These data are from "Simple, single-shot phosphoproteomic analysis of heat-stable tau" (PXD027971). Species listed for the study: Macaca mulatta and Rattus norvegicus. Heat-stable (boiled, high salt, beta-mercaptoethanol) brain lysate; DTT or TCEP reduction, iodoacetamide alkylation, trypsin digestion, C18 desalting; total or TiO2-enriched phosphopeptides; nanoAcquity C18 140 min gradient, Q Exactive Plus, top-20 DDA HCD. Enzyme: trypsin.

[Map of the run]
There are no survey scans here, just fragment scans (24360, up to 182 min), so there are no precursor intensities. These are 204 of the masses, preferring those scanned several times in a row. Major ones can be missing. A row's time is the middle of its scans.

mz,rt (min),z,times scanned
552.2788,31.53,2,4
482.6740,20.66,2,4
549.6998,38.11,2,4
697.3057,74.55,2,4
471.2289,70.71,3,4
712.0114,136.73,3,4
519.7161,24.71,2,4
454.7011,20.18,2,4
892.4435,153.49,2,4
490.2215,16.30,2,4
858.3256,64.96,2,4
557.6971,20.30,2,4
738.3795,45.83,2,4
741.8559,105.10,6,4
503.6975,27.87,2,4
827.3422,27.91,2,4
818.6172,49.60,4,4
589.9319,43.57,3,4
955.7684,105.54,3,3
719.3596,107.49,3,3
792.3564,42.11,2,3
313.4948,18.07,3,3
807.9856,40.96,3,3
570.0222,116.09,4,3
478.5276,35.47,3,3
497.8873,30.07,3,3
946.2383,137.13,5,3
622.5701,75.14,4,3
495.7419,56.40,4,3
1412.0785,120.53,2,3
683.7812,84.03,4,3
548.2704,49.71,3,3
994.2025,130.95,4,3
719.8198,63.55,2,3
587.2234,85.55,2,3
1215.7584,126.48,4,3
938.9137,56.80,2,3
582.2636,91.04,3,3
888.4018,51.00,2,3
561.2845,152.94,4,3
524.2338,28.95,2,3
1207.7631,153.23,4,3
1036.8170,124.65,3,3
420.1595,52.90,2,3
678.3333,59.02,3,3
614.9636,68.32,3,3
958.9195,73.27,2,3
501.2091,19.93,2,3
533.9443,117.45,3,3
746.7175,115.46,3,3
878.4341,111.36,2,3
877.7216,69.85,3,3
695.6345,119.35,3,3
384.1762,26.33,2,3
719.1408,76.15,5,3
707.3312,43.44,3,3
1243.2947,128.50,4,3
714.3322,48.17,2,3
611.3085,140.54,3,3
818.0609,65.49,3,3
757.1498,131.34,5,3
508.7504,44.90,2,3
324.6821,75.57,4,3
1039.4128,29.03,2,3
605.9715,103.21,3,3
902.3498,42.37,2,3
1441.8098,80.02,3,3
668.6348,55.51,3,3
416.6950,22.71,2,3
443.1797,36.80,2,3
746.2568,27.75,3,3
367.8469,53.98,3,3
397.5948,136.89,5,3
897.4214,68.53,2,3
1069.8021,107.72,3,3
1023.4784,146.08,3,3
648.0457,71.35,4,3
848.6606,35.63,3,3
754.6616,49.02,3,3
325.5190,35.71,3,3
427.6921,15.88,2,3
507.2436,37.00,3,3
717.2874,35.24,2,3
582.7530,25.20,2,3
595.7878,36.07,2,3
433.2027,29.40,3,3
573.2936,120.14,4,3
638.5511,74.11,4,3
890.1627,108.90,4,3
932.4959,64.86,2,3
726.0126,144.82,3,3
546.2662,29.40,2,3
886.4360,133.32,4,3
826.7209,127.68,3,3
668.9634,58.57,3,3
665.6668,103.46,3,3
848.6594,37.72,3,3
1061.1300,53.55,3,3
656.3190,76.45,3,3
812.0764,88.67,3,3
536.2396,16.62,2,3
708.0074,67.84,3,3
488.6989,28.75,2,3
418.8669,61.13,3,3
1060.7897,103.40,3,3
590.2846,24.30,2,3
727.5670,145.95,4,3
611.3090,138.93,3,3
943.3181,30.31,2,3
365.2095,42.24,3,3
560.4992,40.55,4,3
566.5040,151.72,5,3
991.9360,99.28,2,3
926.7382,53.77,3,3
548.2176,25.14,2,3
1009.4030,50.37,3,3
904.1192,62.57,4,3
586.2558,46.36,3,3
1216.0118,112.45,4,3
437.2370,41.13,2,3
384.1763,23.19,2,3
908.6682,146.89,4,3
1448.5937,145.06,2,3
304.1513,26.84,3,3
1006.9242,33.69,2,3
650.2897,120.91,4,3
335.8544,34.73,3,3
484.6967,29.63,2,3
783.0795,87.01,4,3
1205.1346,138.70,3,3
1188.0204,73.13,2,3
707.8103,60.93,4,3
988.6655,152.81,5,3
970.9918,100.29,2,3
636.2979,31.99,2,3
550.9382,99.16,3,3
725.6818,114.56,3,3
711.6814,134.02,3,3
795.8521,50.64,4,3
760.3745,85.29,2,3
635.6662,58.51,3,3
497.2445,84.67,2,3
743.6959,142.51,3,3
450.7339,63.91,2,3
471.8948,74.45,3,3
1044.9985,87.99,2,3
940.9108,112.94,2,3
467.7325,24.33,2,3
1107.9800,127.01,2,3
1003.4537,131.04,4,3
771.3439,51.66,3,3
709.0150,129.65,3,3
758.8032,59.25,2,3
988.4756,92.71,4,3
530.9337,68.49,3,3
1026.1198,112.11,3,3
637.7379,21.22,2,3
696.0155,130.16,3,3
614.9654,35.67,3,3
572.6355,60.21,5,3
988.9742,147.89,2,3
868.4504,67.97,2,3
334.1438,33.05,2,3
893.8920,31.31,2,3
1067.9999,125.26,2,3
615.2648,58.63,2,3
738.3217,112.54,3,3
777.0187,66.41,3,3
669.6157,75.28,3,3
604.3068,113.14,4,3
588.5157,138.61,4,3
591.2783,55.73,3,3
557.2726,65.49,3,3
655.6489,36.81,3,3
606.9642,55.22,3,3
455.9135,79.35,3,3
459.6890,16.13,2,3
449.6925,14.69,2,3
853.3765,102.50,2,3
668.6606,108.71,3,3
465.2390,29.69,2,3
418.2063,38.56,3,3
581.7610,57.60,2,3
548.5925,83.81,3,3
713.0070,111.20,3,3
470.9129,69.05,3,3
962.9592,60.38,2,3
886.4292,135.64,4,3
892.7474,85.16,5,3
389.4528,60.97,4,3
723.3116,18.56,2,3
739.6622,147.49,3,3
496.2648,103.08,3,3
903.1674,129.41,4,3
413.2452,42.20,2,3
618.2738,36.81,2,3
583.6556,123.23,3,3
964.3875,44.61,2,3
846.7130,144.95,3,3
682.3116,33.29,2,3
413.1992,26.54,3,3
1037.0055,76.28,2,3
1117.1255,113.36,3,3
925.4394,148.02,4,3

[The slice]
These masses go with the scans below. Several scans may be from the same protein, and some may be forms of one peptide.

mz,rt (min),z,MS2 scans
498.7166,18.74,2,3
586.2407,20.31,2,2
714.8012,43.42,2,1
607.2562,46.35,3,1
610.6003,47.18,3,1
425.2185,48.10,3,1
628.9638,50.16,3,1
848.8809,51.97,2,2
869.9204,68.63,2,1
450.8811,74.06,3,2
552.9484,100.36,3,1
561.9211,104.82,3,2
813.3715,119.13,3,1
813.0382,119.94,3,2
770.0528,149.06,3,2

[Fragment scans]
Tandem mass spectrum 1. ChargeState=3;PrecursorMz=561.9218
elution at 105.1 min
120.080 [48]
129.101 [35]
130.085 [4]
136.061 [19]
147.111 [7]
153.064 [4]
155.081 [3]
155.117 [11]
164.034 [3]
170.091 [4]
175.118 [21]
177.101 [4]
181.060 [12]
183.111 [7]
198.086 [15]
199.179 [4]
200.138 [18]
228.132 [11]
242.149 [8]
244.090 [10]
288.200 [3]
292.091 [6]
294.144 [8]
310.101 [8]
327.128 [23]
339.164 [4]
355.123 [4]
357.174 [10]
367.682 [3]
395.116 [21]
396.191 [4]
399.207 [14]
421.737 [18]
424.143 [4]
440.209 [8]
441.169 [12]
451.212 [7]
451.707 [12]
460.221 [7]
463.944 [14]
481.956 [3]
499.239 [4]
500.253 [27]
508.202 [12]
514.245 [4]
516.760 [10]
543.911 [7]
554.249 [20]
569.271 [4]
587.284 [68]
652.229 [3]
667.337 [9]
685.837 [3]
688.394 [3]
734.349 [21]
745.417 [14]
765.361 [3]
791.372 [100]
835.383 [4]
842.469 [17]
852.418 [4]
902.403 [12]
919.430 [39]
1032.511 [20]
Hits: {"S(ph)QENILQGFSTSHR": "confident, 99%"}
Protein: Leucine zipper protein 1 (EGK_00358, G7MHG4)
Interpreted peaks:
120.080,imm. F
175.118,y1
198.086,b2-H3PO4
200.138,internal NI-CO
228.132,internal NI
242.149,internal LQ
244.090,internal EN
294.144,y5 2+
327.128,b3-H3PO4
339.164,internal ENI-H2O
357.174,internal ENI
367.682,y6 2+
396.191,y7 2+
399.207,y3
441.169,b4-H3PO4
451.212,y8-H2O 2+
451.707,y8-NH3 2+
460.221,y8 2+
500.253,y4
516.760,y9 2+
554.249,b5-H3PO4
569.271,y5-H2O
587.284,y5
652.229,b5
667.337,b6-H3PO4
685.837,y12-H2O 2+
734.349,y6
791.372,y7
852.418,b8-H3PO4
902.403,y8-NH3
919.430,y8
1032.511,y9

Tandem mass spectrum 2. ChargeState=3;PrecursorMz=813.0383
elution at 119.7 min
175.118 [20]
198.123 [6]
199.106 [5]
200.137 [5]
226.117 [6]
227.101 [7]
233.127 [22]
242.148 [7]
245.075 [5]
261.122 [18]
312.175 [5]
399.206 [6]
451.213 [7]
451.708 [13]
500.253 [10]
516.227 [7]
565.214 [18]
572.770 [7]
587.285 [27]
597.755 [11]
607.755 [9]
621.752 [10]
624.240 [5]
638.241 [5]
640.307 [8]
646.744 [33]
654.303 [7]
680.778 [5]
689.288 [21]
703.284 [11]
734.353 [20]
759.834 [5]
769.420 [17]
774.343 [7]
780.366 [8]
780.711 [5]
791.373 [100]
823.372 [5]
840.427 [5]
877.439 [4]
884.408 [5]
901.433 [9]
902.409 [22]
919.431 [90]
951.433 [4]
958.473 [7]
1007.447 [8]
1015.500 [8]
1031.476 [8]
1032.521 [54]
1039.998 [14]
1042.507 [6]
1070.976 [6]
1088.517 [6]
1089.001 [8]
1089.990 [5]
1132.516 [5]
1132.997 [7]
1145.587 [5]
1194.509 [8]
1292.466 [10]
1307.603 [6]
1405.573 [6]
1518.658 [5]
Against scan 1, the neutral mass is about 753.35 Da heavier. Recurring here: scan 1's y1, y3, y4, y5, y6, y7, y8 and y9. Moved by the same mass: scan 1's b5 to 1405.573 (b11 here).
Hits: {"YPYSSRS(ph)QENILQGFSTSHR": "tentative, 50%", "YPYSS(ph)RSQENILQGFSTSHR": "doubtful, 25%", "YPYS(ph)SRSQENILQGFSTSHR": "doubtful, 20%"}
The peaks do not settle the modification site.
Protein: Leucine zipper protein 1 (EGK_00358, G7MHG4)
Interpreted peaks (first sequence):
175.118,y1
233.127,a2
242.148,internal LQ
261.122,b2
312.175,y2
399.206,y3
451.213,y8-H2O 2+
451.708,y8-NH3 2+
500.253,y4
587.285,y5
597.755,b10-H3PO4 2+
638.241,b10-NH3 2+
646.744,b10 2+
654.303,b11-H3PO4 2+
703.284,b11 2+
734.353,y6
759.834,b12 2+
774.343,y7-NH3
780.366,p-H3PO4 3+
791.373,y7
823.372,b7-H3PO4
901.433,y8-H2O
902.409,y8-NH3
919.431,y8
951.433,b8-H3PO4
958.473,y17-H3PO4 2+
1007.447,y17 2+
1015.500,y9-NH3
1032.521,y9
1039.998,y18-H3PO4 2+
1088.517,y19-H3PO4 2+
1089.001,y18 2+
1145.587,y10
1194.509,b10-H3PO4
1292.466,b10
1307.603,b11-H3PO4
1405.573,b11
1518.658,b12

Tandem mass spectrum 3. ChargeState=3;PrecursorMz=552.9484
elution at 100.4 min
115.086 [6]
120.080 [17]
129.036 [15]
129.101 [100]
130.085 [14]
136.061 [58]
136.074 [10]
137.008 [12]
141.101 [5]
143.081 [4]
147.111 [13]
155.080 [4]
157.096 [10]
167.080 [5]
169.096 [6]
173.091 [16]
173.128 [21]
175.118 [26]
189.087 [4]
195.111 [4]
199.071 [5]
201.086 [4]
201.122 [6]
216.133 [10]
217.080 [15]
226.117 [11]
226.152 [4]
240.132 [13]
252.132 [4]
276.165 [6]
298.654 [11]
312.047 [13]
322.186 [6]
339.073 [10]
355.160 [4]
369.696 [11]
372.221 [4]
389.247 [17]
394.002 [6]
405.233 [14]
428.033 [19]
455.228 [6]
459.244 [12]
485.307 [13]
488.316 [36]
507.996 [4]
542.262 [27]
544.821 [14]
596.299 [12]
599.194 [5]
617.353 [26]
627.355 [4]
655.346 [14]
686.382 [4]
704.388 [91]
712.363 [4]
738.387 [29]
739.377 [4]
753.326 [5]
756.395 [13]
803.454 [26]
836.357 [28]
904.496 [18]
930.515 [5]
Hits: {"RTQS(ph)SLTVSEVLTR": "tentative, 55%", "RTQSS(ph)LTVSEVLTR": "doubtful, 20%", "RT(ph)QSSLTVSEVLTR": "doubtful, 20%"}
The peaks do not settle the modification site.
Protein: Leucine zipper protein 1 (EGK_00358, G7MHG4)
Interpreted peaks (first sequence):
175.118,y1
276.165,y2
372.221,y3-NH3
389.247,y3
455.228,b4-H3PO4
488.316,y4
542.262,b5-H3PO4
617.353,y5
655.346,b6-H3PO4
686.382,y6-H2O
704.388,y6
753.326,b6
756.395,b7-H3PO4
803.454,y7
836.357,b7-H2O
904.496,y8

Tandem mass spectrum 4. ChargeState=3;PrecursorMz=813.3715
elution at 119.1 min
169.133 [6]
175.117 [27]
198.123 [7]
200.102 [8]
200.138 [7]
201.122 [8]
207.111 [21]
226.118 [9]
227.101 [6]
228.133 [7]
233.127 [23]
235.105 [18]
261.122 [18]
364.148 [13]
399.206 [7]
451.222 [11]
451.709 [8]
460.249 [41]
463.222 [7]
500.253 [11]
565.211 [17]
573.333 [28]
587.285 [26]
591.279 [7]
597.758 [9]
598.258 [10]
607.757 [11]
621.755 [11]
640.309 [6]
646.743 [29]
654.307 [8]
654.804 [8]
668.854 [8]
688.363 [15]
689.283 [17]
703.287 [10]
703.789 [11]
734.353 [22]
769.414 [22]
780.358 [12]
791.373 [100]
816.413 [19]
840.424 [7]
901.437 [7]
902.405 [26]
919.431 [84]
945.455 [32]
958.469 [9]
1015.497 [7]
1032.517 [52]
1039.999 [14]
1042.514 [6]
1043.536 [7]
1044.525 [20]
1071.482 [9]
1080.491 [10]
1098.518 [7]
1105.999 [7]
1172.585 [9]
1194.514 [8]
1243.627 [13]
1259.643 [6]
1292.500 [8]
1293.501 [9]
Hits: {"YPYSS(ph)RSQENILQGFSTSHR isolated at M+1": "doubtful, 35%", "YPYSSRS(ph)QENILQGFSTSHR isolated at M+1": "doubtful, 35%", "YPYS(ph)SRSQENILQGFSTSHR isolated at M+1": "doubtful, 30%"}
The peaks do not settle the modification site.
Protein: Leucine zipper protein 1 (EGK_00358, G7MHG4)
Interpreted peaks (first sequence):
175.117,y1
200.138,internal NI-CO
207.111,internal FS-CO
228.133,internal NI
233.127,a2
235.105,internal FS
261.122,b2
399.206,y3
451.709,y8-NH3 2+
500.253,y4
587.285,y5
597.758,b10-H3PO4 2+
598.258,b10-H3PO4 2+ isotope
646.743,b10 2+
654.307,b11-H3PO4 2+
654.804,b11-H3PO4 2+ isotope
703.287,b11 2+
703.789,b11 2+ isotope
734.353,y6
791.373,y7
902.405,y8-NH3
919.431,y8
958.469,y17-H3PO4 2+
1015.497,y9-NH3
1032.517,y9
1039.999,y18-H3PO4 2+
1194.514,b10-H3PO4
1259.643,y11

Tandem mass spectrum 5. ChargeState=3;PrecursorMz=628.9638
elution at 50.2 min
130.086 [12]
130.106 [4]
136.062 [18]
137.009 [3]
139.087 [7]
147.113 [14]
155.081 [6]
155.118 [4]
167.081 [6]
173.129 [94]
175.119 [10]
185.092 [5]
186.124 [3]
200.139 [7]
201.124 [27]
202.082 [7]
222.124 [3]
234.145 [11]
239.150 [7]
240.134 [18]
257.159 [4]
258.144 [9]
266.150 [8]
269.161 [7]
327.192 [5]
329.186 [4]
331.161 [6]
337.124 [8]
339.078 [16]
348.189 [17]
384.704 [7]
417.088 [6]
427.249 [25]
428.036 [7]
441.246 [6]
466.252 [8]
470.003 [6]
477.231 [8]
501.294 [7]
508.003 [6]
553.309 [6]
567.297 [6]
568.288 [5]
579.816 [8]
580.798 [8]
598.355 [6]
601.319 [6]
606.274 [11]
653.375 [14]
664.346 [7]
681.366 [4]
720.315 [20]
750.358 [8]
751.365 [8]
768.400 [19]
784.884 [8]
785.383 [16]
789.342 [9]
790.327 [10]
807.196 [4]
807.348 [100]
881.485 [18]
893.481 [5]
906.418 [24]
Hits: {"SIQKQNS(ph)LVSNEENSK": "fairly confident, 95%"}
Protein: WW domain-binding protein 4 (WBP4, F7B0K3)
Interpreted peaks:
130.086,y1-NH3
147.113,y1
173.129,a2
201.124,b2
202.082,internal SN
234.145,y2
257.159,internal QK
329.186,b3
331.161,y3-NH3
348.189,y3
384.704,b7-H3PO4 2+
441.246,b8-H3PO4 2+
477.231,y4
606.274,y5
681.366,b6-H2O
720.315,y6
768.400,b7-H3PO4
789.342,y7-H2O
790.327,y7-NH3
807.348,y7
881.485,b8-H3PO4
906.418,y8

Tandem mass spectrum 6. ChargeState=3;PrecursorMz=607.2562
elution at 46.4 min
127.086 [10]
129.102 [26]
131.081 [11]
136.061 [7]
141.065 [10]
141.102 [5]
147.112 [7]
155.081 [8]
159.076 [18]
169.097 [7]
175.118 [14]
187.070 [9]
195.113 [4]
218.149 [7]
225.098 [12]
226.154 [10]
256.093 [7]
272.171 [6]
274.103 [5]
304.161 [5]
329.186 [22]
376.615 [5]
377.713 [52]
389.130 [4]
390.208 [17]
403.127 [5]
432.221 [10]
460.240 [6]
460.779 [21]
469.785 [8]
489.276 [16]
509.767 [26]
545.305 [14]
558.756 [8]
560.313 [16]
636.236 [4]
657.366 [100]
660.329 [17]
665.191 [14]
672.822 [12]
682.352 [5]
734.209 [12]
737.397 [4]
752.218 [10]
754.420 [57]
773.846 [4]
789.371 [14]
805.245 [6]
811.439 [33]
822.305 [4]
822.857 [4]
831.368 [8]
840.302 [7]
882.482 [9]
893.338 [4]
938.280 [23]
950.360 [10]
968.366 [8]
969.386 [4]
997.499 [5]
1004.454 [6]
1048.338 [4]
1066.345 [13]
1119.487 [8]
Hits: {"HSS(ph)TGDSADAGPPAVGSAR": "leaning, 65%", "HSST(ph)GDSADAGPPAVGSAR": "doubtful, 30%"}
The peaks do not settle the modification site.
Protein: Capping protein inhibiting regulator of actin dynamics (CRACD, A0A1D5R6L4)
Interpreted peaks (first sequence):
127.086,internal GP-CO
141.102,internal PA-CO
155.081,internal GP
169.097,internal PA
175.118,y1
187.070,internal AD
195.113,internal PP
225.098,b2
329.186,y7 2+
376.615,b7 2+
377.713,y8 2+
390.208,y4
403.127,b8-H2O 2+
489.276,y5
560.313,y6
657.366,y7
665.191,b6
734.209,b7-H2O
737.397,y8-NH3
752.218,b7
754.420,y8
805.245,b8-H2O
811.439,y9
840.302,b9-H3PO4
882.482,y10
938.280,b9
968.366,b11-H3PO4
997.499,y11
1048.338,b11-H2O
1066.345,b11
Probable co-eluting peptide: GTDDSPKDSQEDLQER (3+), giving b2 159.076, b3 274.103, y2 304.161, b4 389.130, y3 432.221, y4 545.305, y5 660.329, y6 789.371, y8 1004.454, y9 1119.487

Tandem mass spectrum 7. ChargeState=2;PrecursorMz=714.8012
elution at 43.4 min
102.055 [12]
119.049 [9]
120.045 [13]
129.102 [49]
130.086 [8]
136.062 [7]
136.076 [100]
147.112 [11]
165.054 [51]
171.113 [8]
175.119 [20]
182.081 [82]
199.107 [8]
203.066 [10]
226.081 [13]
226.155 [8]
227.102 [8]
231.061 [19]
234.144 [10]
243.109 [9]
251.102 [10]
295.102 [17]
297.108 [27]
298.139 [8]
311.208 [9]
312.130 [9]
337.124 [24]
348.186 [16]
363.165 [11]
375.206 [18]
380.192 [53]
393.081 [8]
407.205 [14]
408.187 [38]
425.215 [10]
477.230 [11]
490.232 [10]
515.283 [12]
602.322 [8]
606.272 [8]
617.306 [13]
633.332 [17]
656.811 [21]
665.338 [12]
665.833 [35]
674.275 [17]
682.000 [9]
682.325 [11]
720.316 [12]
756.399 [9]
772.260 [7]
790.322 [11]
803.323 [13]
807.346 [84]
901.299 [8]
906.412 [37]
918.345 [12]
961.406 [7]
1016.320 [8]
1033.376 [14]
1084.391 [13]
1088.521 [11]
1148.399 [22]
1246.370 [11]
Relative to scan 5, this peptide measures about 456.28 Da lighter. The peaks in common include scan 5's y1, y2, y3, y4, y5, y6, y7 and y8.
Hits: {"QNS(ph)LVSNEENSK": "confident, 99%"}
Protein: WW domain-binding protein 4 (WBP4, F7B0K3)
Interpreted peaks:
102.055,imm. E
129.102,y1-H2O
130.086,y1-NH3
147.112,y1
226.081,b2-NH3
234.144,y2
243.109,b2
312.130,b3-H3PO4
348.186,y3
393.081,b3-NH3
425.215,b4-H3PO4
477.230,y4
606.272,y5
720.316,y6
790.322,y7-NH3
807.346,y7
906.412,y8
1088.521,y10-H3PO4

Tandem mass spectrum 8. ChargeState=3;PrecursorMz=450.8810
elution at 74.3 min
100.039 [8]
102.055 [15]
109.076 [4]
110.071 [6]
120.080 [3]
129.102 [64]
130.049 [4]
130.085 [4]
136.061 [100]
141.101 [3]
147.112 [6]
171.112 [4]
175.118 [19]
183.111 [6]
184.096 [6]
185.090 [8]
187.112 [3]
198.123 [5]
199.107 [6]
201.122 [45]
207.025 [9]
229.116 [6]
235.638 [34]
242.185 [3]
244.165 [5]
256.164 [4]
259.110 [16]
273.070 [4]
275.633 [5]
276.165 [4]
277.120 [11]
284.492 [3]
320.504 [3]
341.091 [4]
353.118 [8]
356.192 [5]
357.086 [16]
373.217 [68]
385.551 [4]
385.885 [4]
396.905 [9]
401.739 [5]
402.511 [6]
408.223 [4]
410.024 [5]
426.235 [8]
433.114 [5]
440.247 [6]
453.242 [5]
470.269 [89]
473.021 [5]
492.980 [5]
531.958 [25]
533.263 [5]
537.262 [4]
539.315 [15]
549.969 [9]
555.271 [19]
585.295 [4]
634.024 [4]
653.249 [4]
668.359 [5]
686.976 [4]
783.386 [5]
Hits: {"DLKS(ph)LEDPPTR": "confident, 99%"}
Protein: Leucine zipper protein 1 (EGK_00358, G7MHG4)
Interpreted peaks:
102.055,imm. E
175.118,y1
187.112,y3 2+
201.122,a2
229.116,b2
235.638,y4 2+
276.165,y2
356.192,y3-NH3
373.217,y3
426.235,b4-H3PO4
453.242,y4-NH3
470.269,y4
539.315,b5-H3PO4
585.295,y5
668.359,b6-H3PO4
783.386,b7-H3PO4

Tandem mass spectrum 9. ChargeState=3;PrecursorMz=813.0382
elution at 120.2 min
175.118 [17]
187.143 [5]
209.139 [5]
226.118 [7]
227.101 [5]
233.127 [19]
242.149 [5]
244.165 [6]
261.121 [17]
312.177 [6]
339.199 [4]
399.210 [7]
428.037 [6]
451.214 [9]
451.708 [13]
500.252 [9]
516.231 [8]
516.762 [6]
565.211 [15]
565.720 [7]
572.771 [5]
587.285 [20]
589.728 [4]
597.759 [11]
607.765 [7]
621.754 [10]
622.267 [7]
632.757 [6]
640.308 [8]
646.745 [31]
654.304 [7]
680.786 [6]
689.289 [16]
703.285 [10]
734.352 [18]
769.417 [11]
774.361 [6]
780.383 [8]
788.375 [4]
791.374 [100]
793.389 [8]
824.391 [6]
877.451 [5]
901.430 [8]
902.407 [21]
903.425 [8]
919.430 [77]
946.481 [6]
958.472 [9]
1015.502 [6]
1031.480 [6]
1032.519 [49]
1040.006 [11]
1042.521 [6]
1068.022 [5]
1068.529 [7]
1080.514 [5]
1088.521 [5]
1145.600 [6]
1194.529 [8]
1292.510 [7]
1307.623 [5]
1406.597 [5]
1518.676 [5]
Relative to scan 1, this peptide measures about 753.35 Da heavier. The peaks in common include scan 1's y3, y4, y5, y6, y7, y8, y9 and y9 2+.
Hits: {"YPYSSRS(ph)QENILQGFSTSHR": "tentative, 50%", "YPYSS(ph)RSQENILQGFSTSHR": "doubtful, 25%", "YPYS(ph)SRSQENILQGFSTSHR": "doubtful, 25%"}
The peaks do not settle the modification site.
Protein: Leucine zipper protein 1 (EGK_00358, G7MHG4)
Interpreted peaks (first sequence):
175.118,y1
233.127,a2
242.149,internal LQ
261.121,b2
312.177,y2
399.210,y3
451.214,y8-H2O 2+
451.708,y8-NH3 2+
500.252,y4
516.762,y9 2+
587.285,y5
589.728,b9 2+
597.759,b10-H3PO4 2+
646.745,b10 2+
654.304,b11-H3PO4 2+
703.285,b11 2+
734.352,y6
774.361,y7-NH3
780.383,p-H3PO4 3+
791.374,y7
793.389,y14-H3PO4 2+
901.430,y8-H2O
902.407,y8-NH3
919.430,y8
958.472,y17-H3PO4 2+
1015.502,y9-NH3
1032.519,y9
1040.006,y18-H3PO4 2+
1088.521,y19-H3PO4 2+
1145.600,y10
1194.529,b10-H3PO4
1518.676,b12

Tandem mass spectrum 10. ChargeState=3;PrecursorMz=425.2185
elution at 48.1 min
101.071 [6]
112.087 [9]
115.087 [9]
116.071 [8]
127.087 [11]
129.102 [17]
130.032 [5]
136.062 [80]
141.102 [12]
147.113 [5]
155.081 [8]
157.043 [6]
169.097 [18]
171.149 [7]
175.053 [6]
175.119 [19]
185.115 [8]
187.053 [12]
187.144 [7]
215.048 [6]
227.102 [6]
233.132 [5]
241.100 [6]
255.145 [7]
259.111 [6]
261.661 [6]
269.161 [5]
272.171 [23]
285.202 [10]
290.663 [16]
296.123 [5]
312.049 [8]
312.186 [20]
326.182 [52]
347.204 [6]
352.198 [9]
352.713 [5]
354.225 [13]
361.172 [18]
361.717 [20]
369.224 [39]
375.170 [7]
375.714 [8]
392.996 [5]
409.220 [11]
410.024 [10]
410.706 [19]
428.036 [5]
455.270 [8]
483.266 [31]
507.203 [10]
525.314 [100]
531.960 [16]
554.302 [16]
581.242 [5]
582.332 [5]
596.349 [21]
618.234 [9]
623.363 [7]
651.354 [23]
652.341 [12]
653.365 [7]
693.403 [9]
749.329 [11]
Hits: {"RKS(ph)EPAVGPPR": "confident, 99%"}
Protein: Sorbin and SH3 domain containing 2 (SORBS2, A0A5F7ZCW2)
Interpreted peaks:
112.087,imm. R-NH3
127.087,internal GP-CO
141.102,internal PA-CO
155.081,internal GP
169.097,internal PA
175.119,y1
185.115,y3 2+
227.102,internal EP
255.145,y2-NH3
272.171,y2
285.202,b2
290.663,b5-H3PO4 2+
326.182,b6-H3PO4 2+
347.204,y7 2+
352.198,y3-NH3
354.225,b3-H3PO4
369.224,y3
375.170,b6 2+
375.714,b7-H3PO4 2+
409.220,y4-NH3
483.266,b4-H3PO4
525.314,y5
581.242,b4
596.349,y6
651.354,b6-H3PO4
693.403,y7
749.329,b6

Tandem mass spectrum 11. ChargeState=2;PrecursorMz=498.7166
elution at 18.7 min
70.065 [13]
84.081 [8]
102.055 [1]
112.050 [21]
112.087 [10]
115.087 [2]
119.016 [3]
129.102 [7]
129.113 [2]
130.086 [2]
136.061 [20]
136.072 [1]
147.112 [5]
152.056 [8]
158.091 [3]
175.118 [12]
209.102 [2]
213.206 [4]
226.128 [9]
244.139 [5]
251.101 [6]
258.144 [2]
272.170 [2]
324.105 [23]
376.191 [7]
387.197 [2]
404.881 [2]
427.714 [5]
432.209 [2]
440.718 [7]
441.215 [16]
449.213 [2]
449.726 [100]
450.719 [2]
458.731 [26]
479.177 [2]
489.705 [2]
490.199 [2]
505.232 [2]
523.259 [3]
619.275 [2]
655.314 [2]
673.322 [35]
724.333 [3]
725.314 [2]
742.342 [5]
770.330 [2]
Hits: {"RS(ph)PAEGSGR": "confident, 99%"}
Protein: Microtubule associated protein 1S (MAP1S, A0A1D5Q6Y9)
Interpreted peaks:
70.065,imm. P
102.055,imm. E
112.087,imm. R-NH3
129.113,a1
158.091,y1-NH3
175.118,y1
226.128,b2-H3PO4
324.105,b2
376.191,y4
449.726,p-H3PO4 2+
489.705,p-H2O 2+
490.199,p-NH3 2+
505.232,y5
523.259,b5-H3PO4
655.314,y7-H2O
673.322,y7
724.333,b8-H3PO4
742.342,y8-H3PO4

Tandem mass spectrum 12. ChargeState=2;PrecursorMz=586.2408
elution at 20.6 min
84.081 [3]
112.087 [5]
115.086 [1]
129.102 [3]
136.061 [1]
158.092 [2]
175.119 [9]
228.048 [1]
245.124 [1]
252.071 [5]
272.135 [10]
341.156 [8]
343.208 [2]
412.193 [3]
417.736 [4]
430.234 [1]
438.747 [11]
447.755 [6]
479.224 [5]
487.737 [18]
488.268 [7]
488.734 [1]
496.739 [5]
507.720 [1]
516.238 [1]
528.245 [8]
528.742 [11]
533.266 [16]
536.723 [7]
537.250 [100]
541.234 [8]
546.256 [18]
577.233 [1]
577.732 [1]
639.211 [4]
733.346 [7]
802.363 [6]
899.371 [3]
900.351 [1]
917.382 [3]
Hits: {"RDS(ph)AEPSSSR": "confident, 99%"}
Protein: Capping protein inhibiting regulator of actin dynamics (CRACD, A0A1D5R6L4)
Interpreted peaks:
112.087,imm. R-NH3
158.092,y1-NH3
175.119,y1
245.124,y2-NH3
272.135,b2
341.156,b3-H3PO4
412.193,b4-H3PO4
516.238,y5-NH3
533.266,y5
537.250,p-H3PO4 2+
541.234,b5-H3PO4
577.233,p-H2O 2+
577.732,p-NH3 2+
639.211,b5
733.346,y7
802.363,y8-H3PO4
900.351,y8

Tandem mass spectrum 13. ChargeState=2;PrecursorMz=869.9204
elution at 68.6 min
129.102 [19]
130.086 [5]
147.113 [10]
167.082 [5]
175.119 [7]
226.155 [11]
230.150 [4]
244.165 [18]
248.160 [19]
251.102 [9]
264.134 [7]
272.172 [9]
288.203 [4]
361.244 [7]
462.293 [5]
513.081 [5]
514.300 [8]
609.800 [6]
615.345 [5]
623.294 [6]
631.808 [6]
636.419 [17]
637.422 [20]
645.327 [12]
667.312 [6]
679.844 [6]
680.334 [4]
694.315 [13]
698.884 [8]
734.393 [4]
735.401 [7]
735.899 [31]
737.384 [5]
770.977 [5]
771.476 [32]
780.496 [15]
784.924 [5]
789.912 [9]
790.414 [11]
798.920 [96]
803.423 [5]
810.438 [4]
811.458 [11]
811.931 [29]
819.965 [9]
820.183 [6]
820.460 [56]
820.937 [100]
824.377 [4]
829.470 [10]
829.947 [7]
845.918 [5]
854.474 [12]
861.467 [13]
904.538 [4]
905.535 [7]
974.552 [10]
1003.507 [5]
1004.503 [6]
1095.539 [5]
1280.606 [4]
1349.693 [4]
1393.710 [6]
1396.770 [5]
Hits: {"TS(ph)PGRADLPGSSATLTK": "leaning, 65%", "T(ph)SPGRADLPGSSATLTK": "doubtful, 25%"}
The peaks do not settle the modification site.
Protein: Sorbin and SH3 domain containing 2 (SORBS2, A0A5F7ZCW2)
Interpreted peaks (first sequence):
129.102,y1-H2O
130.086,y1-NH3
147.113,y1
230.150,y2-H2O
248.160,y2
361.244,y3
462.293,y4
667.312,b7-H3PO4
735.899,y15 2+
820.937,p-H3PO4 2+
861.467,y9
974.552,y10
1393.710,b15-H3PO4

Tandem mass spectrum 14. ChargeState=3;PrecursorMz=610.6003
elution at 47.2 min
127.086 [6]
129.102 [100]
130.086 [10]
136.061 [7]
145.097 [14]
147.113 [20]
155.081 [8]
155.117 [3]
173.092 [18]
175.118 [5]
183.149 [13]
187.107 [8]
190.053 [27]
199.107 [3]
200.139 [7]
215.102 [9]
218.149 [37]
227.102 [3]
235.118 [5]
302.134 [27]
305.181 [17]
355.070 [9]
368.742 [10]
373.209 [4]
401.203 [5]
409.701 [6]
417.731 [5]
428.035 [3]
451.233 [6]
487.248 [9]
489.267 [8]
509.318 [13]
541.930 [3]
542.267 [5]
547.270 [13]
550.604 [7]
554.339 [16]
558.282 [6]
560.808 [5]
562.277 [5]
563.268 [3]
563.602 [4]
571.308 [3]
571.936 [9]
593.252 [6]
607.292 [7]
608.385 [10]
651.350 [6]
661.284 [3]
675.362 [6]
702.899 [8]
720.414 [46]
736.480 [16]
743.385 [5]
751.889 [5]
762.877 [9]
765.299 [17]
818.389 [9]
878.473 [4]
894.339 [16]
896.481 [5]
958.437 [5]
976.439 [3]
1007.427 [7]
Hits: {"(ac)-M(ox)EDKVTS(ph)PEKAEEAK": "fairly confident, 85%", "(ac)-M(ox)EDKVT(ph)SPEKAEEAK": "doubtful, 15%"}
The peaks do not settle the modification site.
Protein: cAMP-regulated phosphoprotein 19 (Arpp19, Q712U5, Rattus norvegicus)
Interpreted peaks (first sequence):
129.102,y1-H2O
130.086,y1-NH3
147.113,y1
190.053,b1
200.139,y2-H2O
218.149,y2
451.233,y8 2+
547.270,y5
661.284,b5
675.362,y6

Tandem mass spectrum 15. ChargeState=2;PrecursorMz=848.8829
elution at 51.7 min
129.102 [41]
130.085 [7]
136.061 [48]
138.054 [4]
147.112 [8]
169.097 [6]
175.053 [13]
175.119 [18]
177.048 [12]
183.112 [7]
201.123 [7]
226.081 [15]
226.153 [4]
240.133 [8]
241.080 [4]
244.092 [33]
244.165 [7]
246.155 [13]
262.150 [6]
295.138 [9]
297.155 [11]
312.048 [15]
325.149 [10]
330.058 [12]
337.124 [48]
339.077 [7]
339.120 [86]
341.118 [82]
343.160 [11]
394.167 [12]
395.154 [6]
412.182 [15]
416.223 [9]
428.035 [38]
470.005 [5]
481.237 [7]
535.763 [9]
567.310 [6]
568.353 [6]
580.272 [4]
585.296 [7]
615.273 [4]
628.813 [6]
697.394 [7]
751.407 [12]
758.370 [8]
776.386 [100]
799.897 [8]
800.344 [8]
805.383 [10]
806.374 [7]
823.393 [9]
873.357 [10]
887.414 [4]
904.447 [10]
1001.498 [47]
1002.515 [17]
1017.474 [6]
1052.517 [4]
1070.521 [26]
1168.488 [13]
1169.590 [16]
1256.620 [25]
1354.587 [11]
Hits: {"ENVSVS(ph)PQPGSSSVSR": "confident, 99%"}
Protein: Capping protein inhibiting regulator of actin dynamics (CRACD, A0A1D5R6L4)
Interpreted peaks:
175.119,y1
226.081,b2-H2O
244.092,b2
262.150,y2
325.149,b3-H2O
343.160,b3
412.182,b4-H2O
535.763,y11-H3PO4 2+
585.296,y12-H3PO4 2+
628.813,y13-H3PO4 2+
758.370,y8-H2O
776.386,y8
799.897,p-H3PO4 2+
823.393,b8-H3PO4
887.414,y9-NH3
904.447,y9
1001.498,y10
1070.521,y11-H3PO4
1168.488,y11
1169.590,y12-H3PO4
1256.620,y13-H3PO4
1354.587,y13

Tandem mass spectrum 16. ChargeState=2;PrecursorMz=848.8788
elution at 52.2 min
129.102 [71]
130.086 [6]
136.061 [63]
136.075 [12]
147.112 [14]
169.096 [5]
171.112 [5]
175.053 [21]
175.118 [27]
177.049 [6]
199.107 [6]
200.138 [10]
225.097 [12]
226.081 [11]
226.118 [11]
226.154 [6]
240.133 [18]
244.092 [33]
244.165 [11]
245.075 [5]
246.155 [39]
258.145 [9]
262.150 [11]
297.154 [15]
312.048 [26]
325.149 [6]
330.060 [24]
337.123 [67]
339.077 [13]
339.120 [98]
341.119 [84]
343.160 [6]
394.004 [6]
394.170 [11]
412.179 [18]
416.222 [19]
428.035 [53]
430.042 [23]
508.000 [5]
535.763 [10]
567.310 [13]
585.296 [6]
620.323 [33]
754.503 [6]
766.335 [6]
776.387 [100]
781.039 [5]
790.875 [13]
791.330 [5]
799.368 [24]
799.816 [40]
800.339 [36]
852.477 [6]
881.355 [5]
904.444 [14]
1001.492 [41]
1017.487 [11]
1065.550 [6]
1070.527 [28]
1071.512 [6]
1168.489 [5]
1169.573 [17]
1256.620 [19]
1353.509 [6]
Same precursor as scan 15. The peaks in common include scan 15's b2, b3, y1, y2, y8, y9, y10 and y11.
Hits: {"ENVSVS(ph)PQPGSSSVSR": "confident, 99%"}
Protein: Capping protein inhibiting regulator of actin dynamics (CRACD, A0A1D5R6L4)
Interpreted peaks:
175.118,y1
226.081,b2-H2O
244.092,b2
262.150,y2
325.149,b3-H2O
343.160,b3
412.179,b4-H2O
535.763,y11-H3PO4 2+
585.296,y12-H3PO4 2+
776.387,y8
904.444,y9
1001.492,y10
1070.527,y11-H3PO4
1168.489,y11
1256.620,y13-H3PO4

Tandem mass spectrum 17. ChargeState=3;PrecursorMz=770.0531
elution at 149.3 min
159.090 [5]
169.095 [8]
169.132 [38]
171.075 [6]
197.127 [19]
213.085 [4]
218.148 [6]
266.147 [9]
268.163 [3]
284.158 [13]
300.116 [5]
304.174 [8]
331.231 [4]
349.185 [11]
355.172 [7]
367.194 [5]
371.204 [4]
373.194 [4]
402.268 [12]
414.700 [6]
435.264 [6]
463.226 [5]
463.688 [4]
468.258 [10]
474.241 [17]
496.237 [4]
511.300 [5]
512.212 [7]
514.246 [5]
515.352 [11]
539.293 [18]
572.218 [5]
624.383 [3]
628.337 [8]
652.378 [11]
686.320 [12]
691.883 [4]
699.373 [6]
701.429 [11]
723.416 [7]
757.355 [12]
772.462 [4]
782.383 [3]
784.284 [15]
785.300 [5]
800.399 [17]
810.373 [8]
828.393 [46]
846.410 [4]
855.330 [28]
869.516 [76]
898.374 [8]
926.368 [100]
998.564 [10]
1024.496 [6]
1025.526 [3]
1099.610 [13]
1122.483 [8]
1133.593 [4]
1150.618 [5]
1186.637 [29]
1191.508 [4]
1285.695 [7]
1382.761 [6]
Hits: {"RFS(ph)TPDAAPVSTEPAWLALAK": "tentative, 60%", "RFST(ph)PDAAPVSTEPAWLALAK": "doubtful, 35%"}
The peaks do not settle the modification site.
Protein: Capping protein inhibiting regulator of actin dynamics (CRACD, A0A1D5R6L4)
Interpreted peaks (first sequence):
159.090,imm. W
169.095,internal AP
169.132,internal PV-CO
197.127,internal PV
213.085,internal PD
218.148,y2
266.147,internal PVS-H2O
268.163,internal APV
284.158,internal PVS
304.174,b2
331.231,y3
355.172,internal PAW
371.204,internal AWL
373.194,b3-H3PO4
402.268,y4
414.700,b8-H3PO4 2+
435.264,y8 2+
463.226,b9-H3PO4 2+
463.688,b8 2+
468.258,internal PAWL
474.241,b4-H3PO4
512.212,b9 2+
514.246,internal PVSTE
515.352,y5
539.293,internal PAWLA
572.218,b4
652.378,internal PAWLAL
686.320,b6-H3PO4
691.883,y13 2+
701.429,y6
757.355,b7-H3PO4
772.462,y7
828.393,b8-H3PO4
855.330,b7
869.516,y8
898.374,a8
926.368,b8
998.564,y9
1099.610,y10
1122.483,b10
1186.637,y11
1191.508,b11-H2O
1285.695,y12
1382.761,y13

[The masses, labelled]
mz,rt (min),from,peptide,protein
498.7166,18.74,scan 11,RS(ph)PAEGSGR,MAP1S
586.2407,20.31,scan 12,RDS(ph)AEPSSSR,CRACD
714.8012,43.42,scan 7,QNS(ph)LVSNEENSK,WBP4
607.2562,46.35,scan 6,HSS(ph)TGDSADAGPPAVGSAR (site uncertain),CRACD
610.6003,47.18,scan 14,(ac)-M(ox)EDKVTS(ph)PEKAEEAK (site uncertain),Arpp19
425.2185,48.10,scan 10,RKS(ph)EPAVGPPR,SORBS2
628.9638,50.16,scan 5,SIQKQNS(ph)LVSNEENSK,WBP4
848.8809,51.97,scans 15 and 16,ENVSVS(ph)PQPGSSSVSR,CRACD
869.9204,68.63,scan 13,TS(ph)PGRADLPGSSATLTK (site uncertain),SORBS2
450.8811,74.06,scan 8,DLKS(ph)LEDPPTR,Leucine zipper protein 1 (G7MHG4)
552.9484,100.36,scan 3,RTQS(ph)SLTVSEVLTR (site uncertain),Leucine zipper protein 1 (G7MHG4)
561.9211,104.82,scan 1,S(ph)QENILQGFSTSHR,Leucine zipper protein 1 (G7MHG4)
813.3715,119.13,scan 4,YPYSS(ph)RSQENILQGFSTSHR isolated at M+1 (site uncertain),Leucine zipper protein 1 (G7MHG4)
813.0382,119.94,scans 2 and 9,YPYSSRS(ph)QENILQGFSTSHR (site uncertain),Leucine zipper protein 1 (G7MHG4)
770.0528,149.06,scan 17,RFS(ph)TPDAAPVSTEPAWLALAK (site uncertain),CRACD

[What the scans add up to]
- Scans 1, 2, 3, 4, 8 and 9: 4 peptides of Leucine zipper protein 1 (EGK_00358, G7MHG4). These scans cover residues 605-624, 929-939 and 992-1005 of its 1076 residues.
- Scans 5 and 7: 2 peptides of WW domain-binding protein 4 (WBP4, F7B0K3). These scans cover residues 270-285 of its 375 residues.
- Scans 6, 12, 15, 16 and 17: 4 peptides of Capping protein inhibiting regulator of actin dynamics (CRACD, A0A1D5R6L4). These scans cover residues 879-897, 925-934, 1132-1147 and 1206-1226 of its 1240 residues.
- Scans 10 and 13: 2 peptides of Sorbin and SH3 domain containing 2 (SORBS2, A0A5F7ZCW2). These scans cover residues 613-623 and 633-649 of its 1246 residues.